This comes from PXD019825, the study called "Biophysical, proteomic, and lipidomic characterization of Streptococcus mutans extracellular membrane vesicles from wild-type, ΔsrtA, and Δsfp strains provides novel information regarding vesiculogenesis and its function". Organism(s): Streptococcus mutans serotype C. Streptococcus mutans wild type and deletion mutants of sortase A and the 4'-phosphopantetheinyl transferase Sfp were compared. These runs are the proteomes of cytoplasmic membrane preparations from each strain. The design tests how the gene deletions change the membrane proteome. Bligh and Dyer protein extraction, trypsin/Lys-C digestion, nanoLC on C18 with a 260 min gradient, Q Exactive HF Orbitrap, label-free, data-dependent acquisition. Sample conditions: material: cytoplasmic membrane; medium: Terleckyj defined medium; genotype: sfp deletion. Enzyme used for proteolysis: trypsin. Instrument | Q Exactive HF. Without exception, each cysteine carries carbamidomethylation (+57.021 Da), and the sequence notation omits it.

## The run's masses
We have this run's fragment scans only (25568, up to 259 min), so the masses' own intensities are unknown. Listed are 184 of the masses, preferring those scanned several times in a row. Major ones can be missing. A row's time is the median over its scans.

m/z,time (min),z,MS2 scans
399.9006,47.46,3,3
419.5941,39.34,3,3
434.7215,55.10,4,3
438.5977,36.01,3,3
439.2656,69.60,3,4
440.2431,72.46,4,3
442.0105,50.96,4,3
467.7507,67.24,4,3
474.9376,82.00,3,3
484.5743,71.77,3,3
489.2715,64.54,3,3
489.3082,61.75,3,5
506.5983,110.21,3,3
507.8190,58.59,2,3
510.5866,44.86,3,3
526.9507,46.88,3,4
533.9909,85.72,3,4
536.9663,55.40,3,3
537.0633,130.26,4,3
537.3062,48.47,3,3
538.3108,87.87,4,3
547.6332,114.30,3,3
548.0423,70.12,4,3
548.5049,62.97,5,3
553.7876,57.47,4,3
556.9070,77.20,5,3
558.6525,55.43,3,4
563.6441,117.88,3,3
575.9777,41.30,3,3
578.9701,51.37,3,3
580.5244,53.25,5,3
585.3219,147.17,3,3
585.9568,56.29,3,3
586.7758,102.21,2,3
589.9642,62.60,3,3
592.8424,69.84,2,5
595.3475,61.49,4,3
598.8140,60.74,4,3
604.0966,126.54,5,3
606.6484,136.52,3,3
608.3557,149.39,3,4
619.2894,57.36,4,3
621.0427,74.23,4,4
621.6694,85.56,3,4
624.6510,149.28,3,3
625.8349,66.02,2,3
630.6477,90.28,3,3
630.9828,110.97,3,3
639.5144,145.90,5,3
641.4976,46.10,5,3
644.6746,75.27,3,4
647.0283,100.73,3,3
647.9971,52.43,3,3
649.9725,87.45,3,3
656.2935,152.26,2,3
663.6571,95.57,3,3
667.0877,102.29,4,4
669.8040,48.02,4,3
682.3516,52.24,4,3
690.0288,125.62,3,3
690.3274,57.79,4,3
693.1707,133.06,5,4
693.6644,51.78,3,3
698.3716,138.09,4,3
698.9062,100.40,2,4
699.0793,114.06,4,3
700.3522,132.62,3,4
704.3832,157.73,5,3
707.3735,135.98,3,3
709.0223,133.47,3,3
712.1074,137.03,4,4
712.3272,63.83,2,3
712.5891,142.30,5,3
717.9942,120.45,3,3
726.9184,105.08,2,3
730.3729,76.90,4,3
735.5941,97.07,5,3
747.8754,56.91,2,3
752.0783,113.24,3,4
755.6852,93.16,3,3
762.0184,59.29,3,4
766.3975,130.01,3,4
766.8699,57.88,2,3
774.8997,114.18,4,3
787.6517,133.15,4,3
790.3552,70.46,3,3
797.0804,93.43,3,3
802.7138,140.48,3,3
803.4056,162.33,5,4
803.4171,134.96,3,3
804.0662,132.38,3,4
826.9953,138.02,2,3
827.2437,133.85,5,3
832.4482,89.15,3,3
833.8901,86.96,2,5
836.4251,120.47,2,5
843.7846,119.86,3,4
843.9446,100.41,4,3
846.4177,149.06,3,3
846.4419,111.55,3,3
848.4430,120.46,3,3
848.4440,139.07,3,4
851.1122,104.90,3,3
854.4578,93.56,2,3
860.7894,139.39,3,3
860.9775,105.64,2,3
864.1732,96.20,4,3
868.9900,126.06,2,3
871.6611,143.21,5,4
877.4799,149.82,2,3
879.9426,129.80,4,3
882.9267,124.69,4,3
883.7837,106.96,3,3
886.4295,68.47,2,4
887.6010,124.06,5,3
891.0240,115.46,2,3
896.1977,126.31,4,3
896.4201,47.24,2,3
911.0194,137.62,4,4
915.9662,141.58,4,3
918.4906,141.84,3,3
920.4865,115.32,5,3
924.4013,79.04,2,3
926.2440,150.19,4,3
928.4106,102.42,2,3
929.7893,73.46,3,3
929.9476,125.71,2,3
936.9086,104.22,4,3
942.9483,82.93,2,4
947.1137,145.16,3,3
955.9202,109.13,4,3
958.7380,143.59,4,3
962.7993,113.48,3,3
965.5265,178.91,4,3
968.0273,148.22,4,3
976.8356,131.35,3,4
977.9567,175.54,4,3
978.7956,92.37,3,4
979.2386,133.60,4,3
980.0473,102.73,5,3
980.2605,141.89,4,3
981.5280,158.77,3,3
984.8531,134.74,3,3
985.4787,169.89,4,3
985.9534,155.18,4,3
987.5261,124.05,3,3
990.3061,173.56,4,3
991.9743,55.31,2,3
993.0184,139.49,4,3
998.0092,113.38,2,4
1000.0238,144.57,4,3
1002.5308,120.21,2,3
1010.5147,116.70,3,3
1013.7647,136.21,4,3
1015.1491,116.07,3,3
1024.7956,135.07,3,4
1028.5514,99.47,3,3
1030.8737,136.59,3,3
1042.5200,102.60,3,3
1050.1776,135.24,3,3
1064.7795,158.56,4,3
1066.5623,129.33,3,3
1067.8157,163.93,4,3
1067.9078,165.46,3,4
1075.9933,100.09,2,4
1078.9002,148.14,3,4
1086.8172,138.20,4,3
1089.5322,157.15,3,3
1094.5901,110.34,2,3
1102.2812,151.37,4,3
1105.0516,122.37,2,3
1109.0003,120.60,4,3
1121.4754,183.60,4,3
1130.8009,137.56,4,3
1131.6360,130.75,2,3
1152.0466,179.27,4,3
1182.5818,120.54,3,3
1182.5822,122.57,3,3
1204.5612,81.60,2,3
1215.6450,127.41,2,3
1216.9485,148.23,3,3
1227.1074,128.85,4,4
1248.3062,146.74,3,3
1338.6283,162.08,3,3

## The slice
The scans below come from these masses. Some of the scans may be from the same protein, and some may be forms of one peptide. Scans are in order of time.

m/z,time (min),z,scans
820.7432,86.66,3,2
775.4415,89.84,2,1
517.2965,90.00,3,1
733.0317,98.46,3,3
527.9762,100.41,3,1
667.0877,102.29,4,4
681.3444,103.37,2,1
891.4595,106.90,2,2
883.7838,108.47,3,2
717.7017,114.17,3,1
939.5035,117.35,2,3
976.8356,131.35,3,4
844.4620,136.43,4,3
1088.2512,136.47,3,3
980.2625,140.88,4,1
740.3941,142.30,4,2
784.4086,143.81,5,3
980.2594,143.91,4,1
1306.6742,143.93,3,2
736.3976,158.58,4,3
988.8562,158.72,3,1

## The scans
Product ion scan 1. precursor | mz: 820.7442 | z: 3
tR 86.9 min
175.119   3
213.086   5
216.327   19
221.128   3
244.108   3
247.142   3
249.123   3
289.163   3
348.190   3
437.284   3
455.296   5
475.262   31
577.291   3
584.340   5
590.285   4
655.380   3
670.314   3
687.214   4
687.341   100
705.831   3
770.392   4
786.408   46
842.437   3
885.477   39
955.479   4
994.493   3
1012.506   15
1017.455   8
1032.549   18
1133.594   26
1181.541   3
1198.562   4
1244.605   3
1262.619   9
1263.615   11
Ions assigned: y1 at 175.119, internal PD at 213.086, internal TF-CO at 221.128, internal GW at 244.108, internal FV at 247.142, internal TF at 249.123, y3 at 289.163, internal TFV at 348.190, b5-H2O at 437.284, b5 at 455.296, y5 at 475.262, b6 at 584.340, y6 at 590.285, b7 at 655.380, y7-NH3 at 670.314, y7 at 687.341, b14-H2O++ at 705.831, b8 at 770.392, y8 at 786.408, y9 at 885.477, b10 at 955.479, b11-H2O at 994.493, b11 at 1012.506, y10 at 1032.549, y11 at 1133.594, b12-NH3 at 1181.541, b12 at 1198.562, y12-H2O at 1244.605, y12 at 1262.619, y12 isotope at 1263.615
Leading candidate: GAVKVEADANGWETFVVPDSVGGR
Posterior probability: 0.99
Not ruled out: none in contention

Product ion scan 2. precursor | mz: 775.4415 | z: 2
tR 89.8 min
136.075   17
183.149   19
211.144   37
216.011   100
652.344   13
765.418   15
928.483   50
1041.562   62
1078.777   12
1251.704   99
Ions assigned: imm(Y) at 136.075, internal PI-CO at 183.149, internal PI at 211.144, y5 at 652.344, y6 at 765.418, y7 at 928.483, y8 at 1041.562, y10 at 1251.704
Leading candidate: IGQPIIYINSLYR
Posterior probability: 0.90
Not ruled out: none in contention

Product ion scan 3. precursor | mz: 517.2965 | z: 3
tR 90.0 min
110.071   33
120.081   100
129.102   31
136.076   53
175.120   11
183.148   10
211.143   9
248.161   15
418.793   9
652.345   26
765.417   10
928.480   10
Same neutral mass as scan 2, at another charge and at about the same time. The peaks in common include scan 2's y5, y6 and y7.
Ions assigned: imm(Y) at 136.076, y1 at 175.120, y5 at 652.345, y6 at 765.417, y7 at 928.480
Leading candidate: IGQPIIYINSLYR
Posterior probability: 0.90
Not ruled out: none in contention

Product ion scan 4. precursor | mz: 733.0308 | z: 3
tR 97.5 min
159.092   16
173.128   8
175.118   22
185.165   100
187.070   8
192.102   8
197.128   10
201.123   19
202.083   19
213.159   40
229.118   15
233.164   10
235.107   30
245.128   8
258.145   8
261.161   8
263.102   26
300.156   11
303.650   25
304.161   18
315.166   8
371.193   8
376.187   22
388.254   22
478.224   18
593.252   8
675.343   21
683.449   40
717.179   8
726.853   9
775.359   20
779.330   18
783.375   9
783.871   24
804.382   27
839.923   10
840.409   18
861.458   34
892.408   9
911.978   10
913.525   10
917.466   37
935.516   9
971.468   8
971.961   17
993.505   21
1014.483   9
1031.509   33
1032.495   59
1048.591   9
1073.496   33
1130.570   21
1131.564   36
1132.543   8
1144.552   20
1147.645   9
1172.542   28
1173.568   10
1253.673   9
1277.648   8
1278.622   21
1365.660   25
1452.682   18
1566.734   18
Ions assigned: y1 at 175.118, internal AID at 300.156, y2 at 304.161, internal LNS at 315.166, b4 at 371.193, internal IDF at 376.187, y5 at 675.343, y12++ at 726.853, y13-NH3++ at 775.359, y13++ at 783.871, y6 at 804.382, y14++ at 840.409, y7 at 917.466, y16++ at 971.468, y16++ isotope at 971.961, y8-H2O at 1014.483, y8 at 1032.495, y9 at 1131.564, y10 at 1278.622, y11 at 1365.660, y12 at 1452.682, y13 at 1566.734
Leading candidate: AAIDFLNSSFVN(deam)LENKEER
Posterior probability: 0.95
Not ruled out: none in contention

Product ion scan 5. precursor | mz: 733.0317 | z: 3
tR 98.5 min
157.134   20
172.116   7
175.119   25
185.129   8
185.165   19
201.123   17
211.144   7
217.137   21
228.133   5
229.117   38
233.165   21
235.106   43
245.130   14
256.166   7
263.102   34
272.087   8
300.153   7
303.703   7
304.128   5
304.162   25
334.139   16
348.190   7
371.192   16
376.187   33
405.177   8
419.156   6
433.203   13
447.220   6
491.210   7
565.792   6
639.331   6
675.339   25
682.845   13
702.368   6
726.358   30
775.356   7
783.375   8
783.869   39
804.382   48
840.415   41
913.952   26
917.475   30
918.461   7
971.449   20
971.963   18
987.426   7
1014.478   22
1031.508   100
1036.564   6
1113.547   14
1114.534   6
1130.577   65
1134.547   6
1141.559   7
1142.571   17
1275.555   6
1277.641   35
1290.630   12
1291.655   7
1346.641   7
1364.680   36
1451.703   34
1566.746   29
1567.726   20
The same precursor as scan 4. A modification may sit on another residue here, which would move the fragments between the two sites. Shared peaks include that scan's y2, y5, y6, y7, y13, y13++, y14++ and y16++.
Ions assigned: internal AI-CO at 157.134, y1 at 175.119, internal AI at 185.129, internal ID-CO at 201.123, internal NL at 228.133, internal ID at 229.117, internal SF at 235.106, b3 at 256.166, internal DF at 263.102, internal AID at 300.153, y2 at 304.162, b4 at 371.192, internal IDF at 376.187, y3 at 433.203, internal AIDF at 447.220, internal DFLN(deam) at 491.210, y9++ at 565.792, y10++ at 639.331, y5 at 675.339, y11++ at 682.845, y12++ at 726.358, y13-NH3++ at 775.356, y13++ at 783.869, y6 at 804.382, y14++ at 840.415, y15++ at 913.952, y7 at 917.475, y16++ at 971.449, y8-NH3 at 1014.478, y8 at 1031.508, y9-NH3 at 1113.547, y9 at 1130.577, y10 at 1277.641, y11 at 1364.680, y12 at 1451.703, y13 at 1566.746
Leading candidate: AAIDFLN(deam)SSFVNLENKEER
Posterior probability: 0.99
Not ruled out: none in contention

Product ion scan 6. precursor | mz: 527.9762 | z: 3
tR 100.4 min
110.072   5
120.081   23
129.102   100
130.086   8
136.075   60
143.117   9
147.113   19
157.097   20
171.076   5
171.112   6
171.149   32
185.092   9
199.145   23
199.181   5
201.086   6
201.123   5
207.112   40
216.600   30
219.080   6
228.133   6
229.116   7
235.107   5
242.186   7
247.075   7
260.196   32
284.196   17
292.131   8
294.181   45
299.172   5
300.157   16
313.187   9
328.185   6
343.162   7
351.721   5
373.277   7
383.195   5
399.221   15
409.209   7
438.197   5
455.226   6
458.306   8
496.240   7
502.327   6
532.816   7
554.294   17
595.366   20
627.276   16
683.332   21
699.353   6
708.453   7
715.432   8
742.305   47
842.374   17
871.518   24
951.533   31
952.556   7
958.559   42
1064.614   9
Ions assigned: imm(H) at 110.072, imm(Y) at 136.075, a2 at 207.112, b2 at 235.107, internal GLL at 284.196, b3 at 292.131, y4 at 458.306, y9++ at 532.816, b10-NH3++ at 554.294, y5 at 595.366, y6 at 708.453, y8 at 951.533, y9 at 1064.614
Leading candidate: AYGLLINELHLLGR
Posterior probability: 0.99
Not ruled out: none in contention

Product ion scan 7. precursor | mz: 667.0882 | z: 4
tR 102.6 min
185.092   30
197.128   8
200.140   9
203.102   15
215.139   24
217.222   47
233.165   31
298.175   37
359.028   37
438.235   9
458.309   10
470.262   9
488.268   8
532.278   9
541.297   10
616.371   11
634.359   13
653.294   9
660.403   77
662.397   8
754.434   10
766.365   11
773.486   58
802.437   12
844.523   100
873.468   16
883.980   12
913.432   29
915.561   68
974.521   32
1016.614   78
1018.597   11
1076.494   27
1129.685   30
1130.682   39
Ions assigned: y3-NH3++ at 200.140, a2 at 233.165, y5 at 616.371, y7 at 802.437, y8 at 873.468, b8 at 913.432, y9 at 974.521, b9 at 1076.494
Leading candidate: FLASHELDYIQM(ox)QVTAADEALRK
Posterior probability: 0.90
Not ruled out: none in contention

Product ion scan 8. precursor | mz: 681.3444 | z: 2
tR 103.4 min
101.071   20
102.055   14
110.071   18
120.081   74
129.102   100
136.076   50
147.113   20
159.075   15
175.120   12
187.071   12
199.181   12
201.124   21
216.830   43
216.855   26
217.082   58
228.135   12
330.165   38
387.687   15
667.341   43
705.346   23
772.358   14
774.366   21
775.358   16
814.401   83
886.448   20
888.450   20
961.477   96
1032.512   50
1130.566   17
Ions assigned: imm(E) at 102.055, imm(F) at 120.081, imm(Y) at 136.076, y1 at 175.120, internal LS at 201.124, b2 at 217.082, b3 at 330.165, y5 at 667.341, y6 at 814.401, y7 at 961.477, y8 at 1032.512
Leading candidate: TDLAFFLSEYR
Posterior probability: 0.90
Not ruled out: none in contention

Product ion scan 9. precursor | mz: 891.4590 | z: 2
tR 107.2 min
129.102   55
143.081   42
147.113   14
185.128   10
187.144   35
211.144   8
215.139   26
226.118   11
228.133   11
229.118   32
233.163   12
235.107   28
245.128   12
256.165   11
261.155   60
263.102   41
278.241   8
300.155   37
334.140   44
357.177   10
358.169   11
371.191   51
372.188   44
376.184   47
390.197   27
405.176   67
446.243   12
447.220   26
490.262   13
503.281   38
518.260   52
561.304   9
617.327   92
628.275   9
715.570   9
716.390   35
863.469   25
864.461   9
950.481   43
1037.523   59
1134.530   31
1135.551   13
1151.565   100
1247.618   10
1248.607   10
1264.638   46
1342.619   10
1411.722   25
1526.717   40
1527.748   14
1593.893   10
Relative to scan 4, this peptide measures about 415.17 Da lighter. Shared peaks include that scan's b4. Shifted by that mass: scan 4's y8 to 617.327 (y5 here), y9 to 716.390 (y6 here), y12 to 1037.523 (y9 here), y13 to 1151.565 (y10 here).
Ions assigned: y1-H2O at 129.102, b2 at 143.081, y1 at 147.113, internal AI at 185.128, internal LN at 228.133, internal ID at 229.118, internal SF at 235.107, b3 at 256.165, y2 at 261.155, internal DF at 263.102, internal AID at 300.155, internal NLE at 357.177, b4 at 371.191, y3-H2O at 372.188, internal IDF at 376.184, y3 at 390.197, internal AIDF at 447.220, a5 at 490.262, y4 at 503.281, b5 at 518.260, y5 at 617.327, y6 at 716.390, y9 at 1037.523, y10-NH3 at 1134.530, y10 at 1151.565, y11-NH3 at 1247.618, y11 at 1264.638, y12 at 1411.722
Leading candidate: AAIDFLNSSFVNLENK
Posterior probability: 0.99
Not ruled out: none in contention

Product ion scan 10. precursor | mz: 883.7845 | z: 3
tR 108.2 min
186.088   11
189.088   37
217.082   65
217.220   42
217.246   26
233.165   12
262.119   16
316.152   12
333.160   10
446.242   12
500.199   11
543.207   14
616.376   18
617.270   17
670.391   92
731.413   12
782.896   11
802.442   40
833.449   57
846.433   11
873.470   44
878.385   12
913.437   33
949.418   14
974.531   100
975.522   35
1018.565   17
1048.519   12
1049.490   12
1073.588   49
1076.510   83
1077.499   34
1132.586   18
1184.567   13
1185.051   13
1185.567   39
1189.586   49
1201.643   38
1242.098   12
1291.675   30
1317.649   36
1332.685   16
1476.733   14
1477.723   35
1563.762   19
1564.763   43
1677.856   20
Relative to scan 7, this peptide measures about 15.99 Da lighter. Shared peaks include scan 7's b8, b9, y5, y7, y8 and y9.
Ions assigned: a2 at 233.165, y5 at 616.376, y6 at 731.413, y7 at 802.442, y8 at 873.470, b8 at 913.437, y9 at 974.531, y10 at 1073.588, b9 at 1076.510, b10 at 1189.586, y11 at 1201.643, b11 at 1317.649, y12 at 1332.685
Leading candidate: FLASHELDYIQMQVTAADEALRK
Posterior probability: 0.99
Not ruled out: none in contention
Probably co-isolated: SEVSDVFNAVIDGTDATMLSGESANGKYPVEAVR (4+, m/z 882.93): b2 at 217.082, b3 at 316.152, y6 at 670.391, y7 at 833.449, b8 at 878.385, b9 at 949.418, y9 at 1018.565, y14 at 1476.733, y15 at 1563.762

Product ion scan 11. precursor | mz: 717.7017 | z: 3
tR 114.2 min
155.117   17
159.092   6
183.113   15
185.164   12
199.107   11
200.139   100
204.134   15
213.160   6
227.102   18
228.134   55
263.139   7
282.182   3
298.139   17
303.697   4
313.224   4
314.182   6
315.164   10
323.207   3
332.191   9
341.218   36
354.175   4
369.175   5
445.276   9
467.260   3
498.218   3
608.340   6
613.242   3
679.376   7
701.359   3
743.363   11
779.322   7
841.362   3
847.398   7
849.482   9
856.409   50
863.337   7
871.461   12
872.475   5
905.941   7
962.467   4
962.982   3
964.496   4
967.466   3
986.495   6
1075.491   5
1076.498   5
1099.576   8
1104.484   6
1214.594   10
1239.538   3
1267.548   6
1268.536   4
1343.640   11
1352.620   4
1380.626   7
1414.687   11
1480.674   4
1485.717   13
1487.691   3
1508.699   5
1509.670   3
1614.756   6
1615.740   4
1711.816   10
Ions assigned: -
Leading candidate: no confident match

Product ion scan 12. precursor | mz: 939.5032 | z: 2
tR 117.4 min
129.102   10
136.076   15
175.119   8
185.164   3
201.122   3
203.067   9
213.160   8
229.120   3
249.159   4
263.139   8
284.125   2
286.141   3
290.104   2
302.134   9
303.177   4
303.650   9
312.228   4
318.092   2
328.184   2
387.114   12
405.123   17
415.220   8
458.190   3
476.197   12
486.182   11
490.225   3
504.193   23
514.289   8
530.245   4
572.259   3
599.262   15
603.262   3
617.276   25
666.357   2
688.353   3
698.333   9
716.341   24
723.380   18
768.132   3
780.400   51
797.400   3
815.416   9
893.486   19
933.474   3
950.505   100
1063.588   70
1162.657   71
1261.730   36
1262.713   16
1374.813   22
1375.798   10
Ions assigned: imm(Y) at 136.076, y1 at 175.119, internal VL-CO at 185.164, b2 at 203.067, internal VL at 213.160, internal SDV-H2O at 284.125, internal SDV at 302.134, y3 at 303.177, internal VLV at 312.228, internal DSD at 318.092, internal DVL at 328.184, b4-H2O at 387.114, b4 at 405.123, internal SDVL at 415.220, a5 at 476.197, b5-H2O at 486.182, b5 at 504.193, b6-H2O at 599.262, b6 at 617.276, y6 at 666.357, a7 at 688.353, b7-H2O at 698.333, b7 at 716.341, y7 at 723.380, y8 at 780.400, b8-H2O at 797.400, b8 at 815.416, y9 at 893.486, y10-NH3 at 933.474, y10 at 950.505, y11 at 1063.588, y12 at 1162.657, y13 at 1261.730, y14 at 1374.813
Leading candidate: SDSDVLVVIGIGGSYLGAR
Posterior probability: 0.99
Not ruled out: none in contention

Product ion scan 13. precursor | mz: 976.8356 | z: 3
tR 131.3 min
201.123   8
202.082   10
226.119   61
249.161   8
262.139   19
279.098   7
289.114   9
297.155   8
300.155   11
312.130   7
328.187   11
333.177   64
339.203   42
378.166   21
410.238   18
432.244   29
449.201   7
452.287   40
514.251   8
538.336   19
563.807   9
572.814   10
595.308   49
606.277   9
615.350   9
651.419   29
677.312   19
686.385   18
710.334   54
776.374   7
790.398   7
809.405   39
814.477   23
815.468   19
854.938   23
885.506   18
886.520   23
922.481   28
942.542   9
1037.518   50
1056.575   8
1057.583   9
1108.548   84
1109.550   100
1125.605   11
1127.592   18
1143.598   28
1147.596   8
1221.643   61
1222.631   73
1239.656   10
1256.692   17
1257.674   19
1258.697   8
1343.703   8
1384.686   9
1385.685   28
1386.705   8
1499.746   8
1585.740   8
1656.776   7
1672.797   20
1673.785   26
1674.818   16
Ions assigned: internal SI at 201.123, internal NS at 202.082, internal PQ at 226.119, y2 at 262.139, internal DY at 279.098, internal SSN at 289.114, internal APQ at 297.155, internal LAD at 300.155, internal DLV at 328.187, y3 at 333.177, internal PQI at 339.203, internal VDY at 378.166, internal APQI at 410.238, y4 at 432.244, internal DYVA at 449.201, internal PQIL at 452.287, b5 at 538.336, b11-NH3++ at 563.807, y5 at 595.308, internal PQILY at 615.350, b6 at 651.419, internal PQILYA at 686.385, y6 at 710.334, y7 at 809.405, b7 at 814.477, b8 at 885.506, y8 at 922.481, b9 at 942.542, y9 at 1037.518, b10 at 1056.575, b10 isotope at 1057.583, y10 at 1108.548, y10 isotope at 1109.550, b11-H2O at 1125.605, b11 at 1143.598, y11 at 1221.643, b12-NH3 at 1239.656, b12 at 1256.692, y12 at 1384.686, y15 at 1672.797
Leading candidate: KAPQILYAGNSISSNYLADLVDYVADK
Posterior probability: 0.99
Not ruled out: none in contention

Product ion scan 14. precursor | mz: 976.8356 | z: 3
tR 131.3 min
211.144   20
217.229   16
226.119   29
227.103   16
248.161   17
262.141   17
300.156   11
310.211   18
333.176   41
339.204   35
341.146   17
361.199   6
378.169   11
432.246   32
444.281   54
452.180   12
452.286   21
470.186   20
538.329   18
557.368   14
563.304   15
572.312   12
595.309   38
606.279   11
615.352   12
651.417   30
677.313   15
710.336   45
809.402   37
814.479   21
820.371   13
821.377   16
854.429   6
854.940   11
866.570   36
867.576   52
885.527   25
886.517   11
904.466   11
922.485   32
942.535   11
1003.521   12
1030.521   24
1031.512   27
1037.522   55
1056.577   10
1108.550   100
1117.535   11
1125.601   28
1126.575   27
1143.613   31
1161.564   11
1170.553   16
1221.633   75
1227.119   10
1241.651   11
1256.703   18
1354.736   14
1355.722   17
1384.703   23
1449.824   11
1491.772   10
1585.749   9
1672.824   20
The same precursor as scan 13 and at about the same time. Recurring here: scan 13's y6, y7, y8, y9, y10, y11, y12 and y15.
Ions assigned: internal PQ at 226.119, y2 at 262.141, internal LAD at 300.156, y3 at 333.176, internal PQI at 339.204, y4 at 432.246, internal SSNY at 452.180, internal PQIL at 452.286, b5 at 538.329, b11-H2O++ at 563.304, b11++ at 572.312, y5 at 595.309, internal PQILY at 615.352, b6 at 651.417, y6 at 710.336, y7 at 809.402, b7 at 814.479, b16++ at 854.429, b8 at 885.527, y8-H2O at 904.466, y8 at 922.485, b9 at 942.535, y9 at 1037.522, b10 at 1056.577, y10 at 1108.550, b11-H2O at 1125.601, b11-NH3 at 1126.575, b11 at 1143.613, y11 at 1221.633, b12 at 1256.703, y12 at 1384.703, y14 at 1585.749, y15 at 1672.824
Leading candidate: KAPQILYAGNSISSNYLADLVDYVADK
Posterior probability: 0.99
Not ruled out: none in contention
Probably co-isolated: QRYWGEPIPIIHWEDGTSTALPENELPLVLPVTK (4+, m/z 975.52): y2 at 248.161, y4 at 444.281, y5 at 557.368, b6 at 820.371, y8 at 866.570

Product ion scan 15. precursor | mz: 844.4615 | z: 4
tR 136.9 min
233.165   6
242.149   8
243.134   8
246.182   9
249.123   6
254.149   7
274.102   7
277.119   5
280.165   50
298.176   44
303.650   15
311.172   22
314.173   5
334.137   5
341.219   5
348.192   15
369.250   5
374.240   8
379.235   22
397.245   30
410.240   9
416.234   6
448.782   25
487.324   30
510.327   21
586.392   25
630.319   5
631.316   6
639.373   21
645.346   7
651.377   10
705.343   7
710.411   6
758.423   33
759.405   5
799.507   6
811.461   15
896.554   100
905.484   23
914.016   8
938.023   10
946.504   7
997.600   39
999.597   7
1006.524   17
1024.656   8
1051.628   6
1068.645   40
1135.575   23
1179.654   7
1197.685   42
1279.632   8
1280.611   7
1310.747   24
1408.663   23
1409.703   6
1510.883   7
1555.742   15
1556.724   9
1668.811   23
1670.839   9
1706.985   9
Ions assigned: internal QI at 242.149, internal IE at 243.134, y2 at 246.182, internal FT at 249.123, internal ESG at 274.102, internal EF at 277.119, internal PVT-H2O at 280.165, internal PVT at 298.176, internal PNV at 311.172, b6-H2O++ at 314.173, internal GEF at 334.137, internal VLQ at 341.219, y3 at 374.240, internal PVTV at 397.245, internal PNVV at 410.240, b4 at 416.234, y8++ at 448.782, y4 at 487.324, internal PVTVI at 510.327, y5 at 586.392, b12-H2O++ at 631.316, internal PVTVIE at 639.373, b6 at 645.346, b7 at 758.423, y7 at 799.507, y8 at 896.554, b8 at 905.484, y9 at 997.600, b9 at 1006.524, y10-NH3 at 1051.628, y10 at 1068.645, b10 at 1135.575, y11-H2O at 1179.654, y11 at 1197.685, b12 at 1279.632, y12 at 1310.747, b13 at 1408.663, y14 at 1510.883, b14 at 1555.742, b15 at 1668.811, y16 at 1706.985
Leading candidate: KVGMTQIFTESGEFIPVTVIEATPNVVLQVK
Posterior probability: 0.99
Not ruled out: none in contention

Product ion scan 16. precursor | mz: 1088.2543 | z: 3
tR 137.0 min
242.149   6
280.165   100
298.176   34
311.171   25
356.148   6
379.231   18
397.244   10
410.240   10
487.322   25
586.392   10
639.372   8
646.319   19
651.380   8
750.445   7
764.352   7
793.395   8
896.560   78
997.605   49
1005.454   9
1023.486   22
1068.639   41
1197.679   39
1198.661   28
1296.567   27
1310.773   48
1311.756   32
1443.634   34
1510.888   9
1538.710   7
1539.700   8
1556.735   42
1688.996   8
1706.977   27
Compared with scan 15, this peptide measures about 112.08 Da lighter. Recurring here: scan 15's y5, y8, y9, y10, y11, y12, y14 and y16. Shifted by that mass: scan 15's b8 to 793.395 (b7 here), b10 to 1023.486 (b9 here), b13 to 1296.567 (b12 here), b15 to 1556.735 (b14 here).
Ions assigned: internal QI at 242.149, internal PVT-H2O at 280.165, internal PVT at 298.176, internal PNV at 311.171, internal PVTV at 397.244, internal PNVV at 410.240, y4 at 487.322, y5 at 586.392, internal PVTVIE at 639.372, b6 at 646.319, internal PNVVLQ at 651.380, b7 at 793.395, y8 at 896.560, y9 at 997.605, b9-H2O at 1005.454, b9 at 1023.486, y10 at 1068.639, y11 at 1197.679, b12 at 1296.567, y12 at 1310.773, b13 at 1443.634, y14 at 1510.888, b14-H2O at 1538.710, b14-NH3 at 1539.700, b14 at 1556.735, y16-H2O at 1688.996, y16 at 1706.977
Leading candidate: VGM(ox)TQIFTESGEFIPVTVIEATPNVVLQVK
Posterior probability: 0.90
Not ruled out: none in contention

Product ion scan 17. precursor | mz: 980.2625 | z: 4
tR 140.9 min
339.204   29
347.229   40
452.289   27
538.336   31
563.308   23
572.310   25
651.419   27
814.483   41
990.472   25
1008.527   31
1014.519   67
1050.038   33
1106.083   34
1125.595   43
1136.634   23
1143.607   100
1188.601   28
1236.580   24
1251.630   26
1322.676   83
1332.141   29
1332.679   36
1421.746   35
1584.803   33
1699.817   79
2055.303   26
Compared with scan 13, the neutral mass is about 989.54 Da heavier. The peaks in common include scan 13's b5, b6, b7 and b11.
Ions assigned: internal PQI at 339.204, y3 at 347.229, internal PQIL at 452.289, b5 at 538.336, b11-H2O++ at 563.308, b11++ at 572.310, b6 at 651.419, b7 at 814.483, y9 at 1008.527, y20++ at 1106.083, b11-H2O at 1125.595, y10 at 1136.634, b11 at 1143.607, y12 at 1322.676, y13 at 1421.746, y14 at 1584.803
Leading candidate: KAPQILYAGNSISSNYLADLVDYVADKDFSVNVISK
Posterior probability: 0.90
Not ruled out: none in contention

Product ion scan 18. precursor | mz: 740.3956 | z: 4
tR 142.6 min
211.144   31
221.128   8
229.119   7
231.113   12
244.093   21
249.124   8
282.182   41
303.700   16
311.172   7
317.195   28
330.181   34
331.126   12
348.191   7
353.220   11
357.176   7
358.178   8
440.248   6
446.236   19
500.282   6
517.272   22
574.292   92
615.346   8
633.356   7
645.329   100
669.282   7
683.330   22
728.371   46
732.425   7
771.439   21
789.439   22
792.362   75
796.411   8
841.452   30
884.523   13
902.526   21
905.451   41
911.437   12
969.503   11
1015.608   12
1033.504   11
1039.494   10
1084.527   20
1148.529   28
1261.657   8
Ions assigned: internal LP at 211.144, a2 at 221.128, internal DL at 229.119, b2-H2O at 231.113, internal DQ at 244.093, b2 at 249.124, internal PIA at 282.182, y3 at 317.195, b3-H2O at 330.181, internal SGAD at 331.126, b3 at 348.191, internal LDQ at 357.176, internal PIAAS at 440.248, y4 at 446.236, y5 at 517.272, y6 at 574.292, b6-H2O at 615.346, b6 at 633.356, y7 at 645.329, b7 at 732.425, b8-H2O at 771.439, b8 at 789.439, y8 at 792.362, y9-CH4SO at 841.452, b9-H2O at 884.523, b9 at 902.526, y9 at 905.451, y10-CH4SO at 969.503, b10 at 1015.608, y10 at 1033.504, y11-CH4SO at 1084.527, y11 at 1148.529
Leading candidate: FTVLTAVGLLPIAASGADLDQLM(ox)AGAEAAR
Posterior probability: 0.99
Not ruled out: none in contention

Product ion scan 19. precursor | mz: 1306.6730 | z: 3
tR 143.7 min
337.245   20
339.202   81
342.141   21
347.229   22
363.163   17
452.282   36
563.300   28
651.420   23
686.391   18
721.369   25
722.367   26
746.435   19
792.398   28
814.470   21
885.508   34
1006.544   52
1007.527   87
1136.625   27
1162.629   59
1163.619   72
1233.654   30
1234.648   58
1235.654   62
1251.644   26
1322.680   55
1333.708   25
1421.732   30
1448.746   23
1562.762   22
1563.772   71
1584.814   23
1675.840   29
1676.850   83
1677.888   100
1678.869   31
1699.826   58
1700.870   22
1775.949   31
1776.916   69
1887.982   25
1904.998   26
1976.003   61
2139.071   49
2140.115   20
Same neutral mass as scan 17, in a different charge state, but 3 min later. The peaks in common include that scan's b6, b7, y3, y10, y12, y13 and y14.
Ions assigned: internal PQI at 339.202, y3 at 347.229, internal PQIL at 452.282, b11-H2O++ at 563.300, b6 at 651.420, y7 at 746.435, b7 at 814.470, b8 at 885.508, y10 at 1136.625, y11-H2O at 1233.654, y11-NH3 at 1234.648, y11-NH3 isotope at 1235.654, y11 at 1251.644, y12 at 1322.680, y13 at 1421.732, y14 at 1584.814, y15 at 1699.826
Leading candidate: KAPQILYAGNSISSNYLADLVDYVADKDFSVNVISK
Posterior probability: 0.90
Not ruled out: none in contention

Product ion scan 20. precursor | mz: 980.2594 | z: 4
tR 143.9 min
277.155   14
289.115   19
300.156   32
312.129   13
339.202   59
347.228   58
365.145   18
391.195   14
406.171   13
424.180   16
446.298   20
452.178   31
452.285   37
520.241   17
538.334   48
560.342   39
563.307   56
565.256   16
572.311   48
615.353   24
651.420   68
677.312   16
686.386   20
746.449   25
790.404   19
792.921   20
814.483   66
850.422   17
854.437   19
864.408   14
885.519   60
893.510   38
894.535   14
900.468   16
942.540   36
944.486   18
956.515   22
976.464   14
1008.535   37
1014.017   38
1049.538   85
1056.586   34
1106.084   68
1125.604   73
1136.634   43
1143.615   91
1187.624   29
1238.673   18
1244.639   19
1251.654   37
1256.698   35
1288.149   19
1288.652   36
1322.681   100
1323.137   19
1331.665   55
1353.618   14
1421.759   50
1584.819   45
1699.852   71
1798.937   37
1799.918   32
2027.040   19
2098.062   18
The same neutral mass as scan 19, at another charge and at about the same time. The peaks in common include scan 19's y3, y7, y10, y11, y12, y13, y14 and y15.
Ions assigned: internal LY at 277.155, internal SSN at 289.115, internal LAD at 300.156, internal PQI at 339.202, y3 at 347.228, internal SNY at 365.145, internal NYL at 391.195, internal YAGN at 406.171, y4 at 446.298, internal SSNY at 452.178, internal PQIL at 452.285, b5 at 538.334, y5 at 560.342, b11-H2O++ at 563.307, b11++ at 572.311, internal PQILY at 615.353, b6 at 651.420, internal PQILYA at 686.386, y7 at 746.449, y14++ at 792.921, b7 at 814.483, y15++ at 850.422, b16++ at 854.437, b8 at 885.519, y8 at 893.510, b9 at 942.540, y17++ at 956.515, y9 at 1008.535, y18++ at 1014.017, y19++ at 1049.538, b10 at 1056.586, y20++ at 1106.084, b11-H2O at 1125.604, y10 at 1136.634, b11 at 1143.615, y21++ at 1187.624, b12-H2O at 1238.673, y22++ at 1244.639, y11 at 1251.654, b12 at 1256.698, y23++ at 1288.149, y23++ isotope at 1288.652, y12 at 1322.681, y24-NH3++ at 1323.137, y24++ at 1331.665, y13 at 1421.759, y14 at 1584.819, y15 at 1699.852, y16 at 1798.937, y18 at 2027.040, y19 at 2098.062
Leading candidate: KAPQILYAGNSISSNYLADLVDYVADKDFSVNVISK
Posterior probability: 0.99
Not ruled out: none in contention

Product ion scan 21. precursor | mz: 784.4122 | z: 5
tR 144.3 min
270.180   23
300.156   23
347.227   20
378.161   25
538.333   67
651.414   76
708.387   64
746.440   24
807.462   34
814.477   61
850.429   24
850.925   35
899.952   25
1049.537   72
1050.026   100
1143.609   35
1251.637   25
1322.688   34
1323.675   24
The same neutral mass as scan 17, at another charge, but 3 min later. Shared peaks include that scan's b5, b6, b7, b11, y3 and y12.
Ions assigned: internal LAD at 300.156, y3 at 347.227, internal VDY at 378.161, b5 at 538.333, b6 at 651.414, y7 at 746.440, b7 at 814.477, y15++ at 850.429, y15++ isotope at 850.925, y16++ at 899.952, y19++ at 1049.537, b11 at 1143.609, y11 at 1251.637, y12 at 1322.688
Leading candidate: KAPQILYAGNSISSNYLADLVDYVADKDFSVNVISK
Posterior probability: 0.90
Not ruled out: none in contention

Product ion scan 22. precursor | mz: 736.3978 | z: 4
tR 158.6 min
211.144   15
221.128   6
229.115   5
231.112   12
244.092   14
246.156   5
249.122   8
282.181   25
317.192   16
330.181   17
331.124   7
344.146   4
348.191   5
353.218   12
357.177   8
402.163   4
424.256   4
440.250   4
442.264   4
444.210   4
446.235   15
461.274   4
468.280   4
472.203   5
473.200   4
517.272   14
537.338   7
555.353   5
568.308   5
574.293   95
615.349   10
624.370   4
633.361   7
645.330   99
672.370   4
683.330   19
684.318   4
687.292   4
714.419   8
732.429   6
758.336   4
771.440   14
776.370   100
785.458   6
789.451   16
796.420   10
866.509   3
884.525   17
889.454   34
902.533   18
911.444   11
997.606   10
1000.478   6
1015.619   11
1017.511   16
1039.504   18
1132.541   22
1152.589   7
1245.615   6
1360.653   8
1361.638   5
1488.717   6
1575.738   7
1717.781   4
Against scan 18, the neutral mass is about 15.99 Da lighter. Shared peaks include scan 18's b8, b9, b10, y3, y4, y5, y6 and y7. Shifted by that mass: scan 18's y8 to 776.370, y9 to 889.454, y10 to 1017.511, y11 to 1132.541.
Ions assigned: internal LP at 211.144, a2 at 221.128, b2-H2O at 231.112, internal DQ at 244.092, y2 at 246.156, b2 at 249.122, internal PIA at 282.181, y3 at 317.192, b3-H2O at 330.181, internal SGAD at 331.124, internal DLD at 344.146, b3 at 348.191, internal PIAA at 353.218, internal LDQ at 357.177, internal PIAAS at 440.250, y4 at 446.235, b4 at 461.274, internal DLDQ at 472.203, y5 at 517.272, y6 at 574.293, b6-H2O at 615.349, b6 at 633.361, y7 at 645.330, b7-H2O at 714.419, b7 at 732.429, b8-H2O at 771.440, y8 at 776.370, b8 at 789.451, b9-H2O at 884.525, y9 at 889.454, b9 at 902.533, b10-H2O at 997.606, y10-NH3 at 1000.478, b10 at 1015.619, y10 at 1017.511, y11 at 1132.541, y12 at 1245.615, y13 at 1360.653, y15 at 1488.717, y16 at 1575.738
Leading candidate: FTVLTAVGLLPIAASGADLDQLMAGAEAAR
Posterior probability: 0.99
Not ruled out: none in contention

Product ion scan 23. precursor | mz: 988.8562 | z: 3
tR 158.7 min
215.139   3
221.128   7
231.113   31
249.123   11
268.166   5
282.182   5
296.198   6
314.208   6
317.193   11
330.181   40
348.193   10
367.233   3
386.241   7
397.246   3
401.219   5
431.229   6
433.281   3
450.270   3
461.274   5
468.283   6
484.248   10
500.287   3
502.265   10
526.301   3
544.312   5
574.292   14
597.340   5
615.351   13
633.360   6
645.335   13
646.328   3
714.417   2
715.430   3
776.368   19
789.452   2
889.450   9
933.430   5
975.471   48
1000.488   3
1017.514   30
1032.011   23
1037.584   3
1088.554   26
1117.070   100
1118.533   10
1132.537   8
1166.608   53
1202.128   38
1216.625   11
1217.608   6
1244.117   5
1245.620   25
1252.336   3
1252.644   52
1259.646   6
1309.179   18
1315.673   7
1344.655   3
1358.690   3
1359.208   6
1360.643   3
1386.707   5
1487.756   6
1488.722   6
Ions assigned: -
Leading candidate: no reliable match

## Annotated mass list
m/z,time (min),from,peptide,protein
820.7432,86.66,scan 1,GAVKVEADANGWETFVVPDSVGGR,pgi
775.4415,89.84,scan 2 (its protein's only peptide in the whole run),IGQPIIYINSLYR,Uncharacterized protein (Q93D99) (rests on one peptide)
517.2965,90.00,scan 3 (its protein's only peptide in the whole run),IGQPIIYINSLYR,Uncharacterized protein (Q93D99) (rests on one peptide)
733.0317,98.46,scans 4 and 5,AAIDFLN(deam)SSFVNLENKEER,pgi
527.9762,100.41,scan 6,AYGLLINELHLLGR,tpx
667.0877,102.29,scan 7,FLASHELDYIQM(ox)QVTAADEALRK,pgi
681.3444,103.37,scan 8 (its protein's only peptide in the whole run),TDLAFFLSEYR,xerS (rests on one peptide)
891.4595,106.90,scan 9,AAIDFLNSSFVNLENK,pgi
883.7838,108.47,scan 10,FLASHELDYIQMQVTAADEALRK,pgi
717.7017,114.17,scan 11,unlabelled,-
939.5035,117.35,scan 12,SDSDVLVVIGIGGSYLGAR,a variant or close relative of pgi
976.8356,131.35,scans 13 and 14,KAPQILYAGNSISSNYLADLVDYVADK,pgi
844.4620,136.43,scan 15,KVGMTQIFTESGEFIPVTVIEATPNVVLQVK,rplC
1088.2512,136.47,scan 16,VGM(ox)TQIFTESGEFIPVTVIEATPNVVLQVK,rplC
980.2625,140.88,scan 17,KAPQILYAGNSISSNYLADLVDYVADKDFSVNVISK,pgi
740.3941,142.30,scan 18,FTVLTAVGLLPIAASGADLDQLM(ox)AGAEAAR,pgi
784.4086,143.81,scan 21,KAPQILYAGNSISSNYLADLVDYVADKDFSVNVISK,pgi
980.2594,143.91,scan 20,KAPQILYAGNSISSNYLADLVDYVADKDFSVNVISK,pgi
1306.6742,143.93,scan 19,KAPQILYAGNSISSNYLADLVDYVADKDFSVNVISK,pgi
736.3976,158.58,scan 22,FTVLTAVGLLPIAASGADLDQLMAGAEAAR,pgi
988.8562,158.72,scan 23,unlabelled,-

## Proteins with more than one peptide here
- Scans 1, 4, 5, 7, 9, 10, 12, 13, 14, 17, 18, 19, 20, 21 and 22: 8 peptides of Glucose-6-phosphate isomerase (pgi, Q9X670) or of its close relatives.
- Scans 15 and 16: 2 peptides of Large ribosomal subunit protein uL3 (rplC, Q8DS16). These scans cover residues 9-39 of its 208 residues.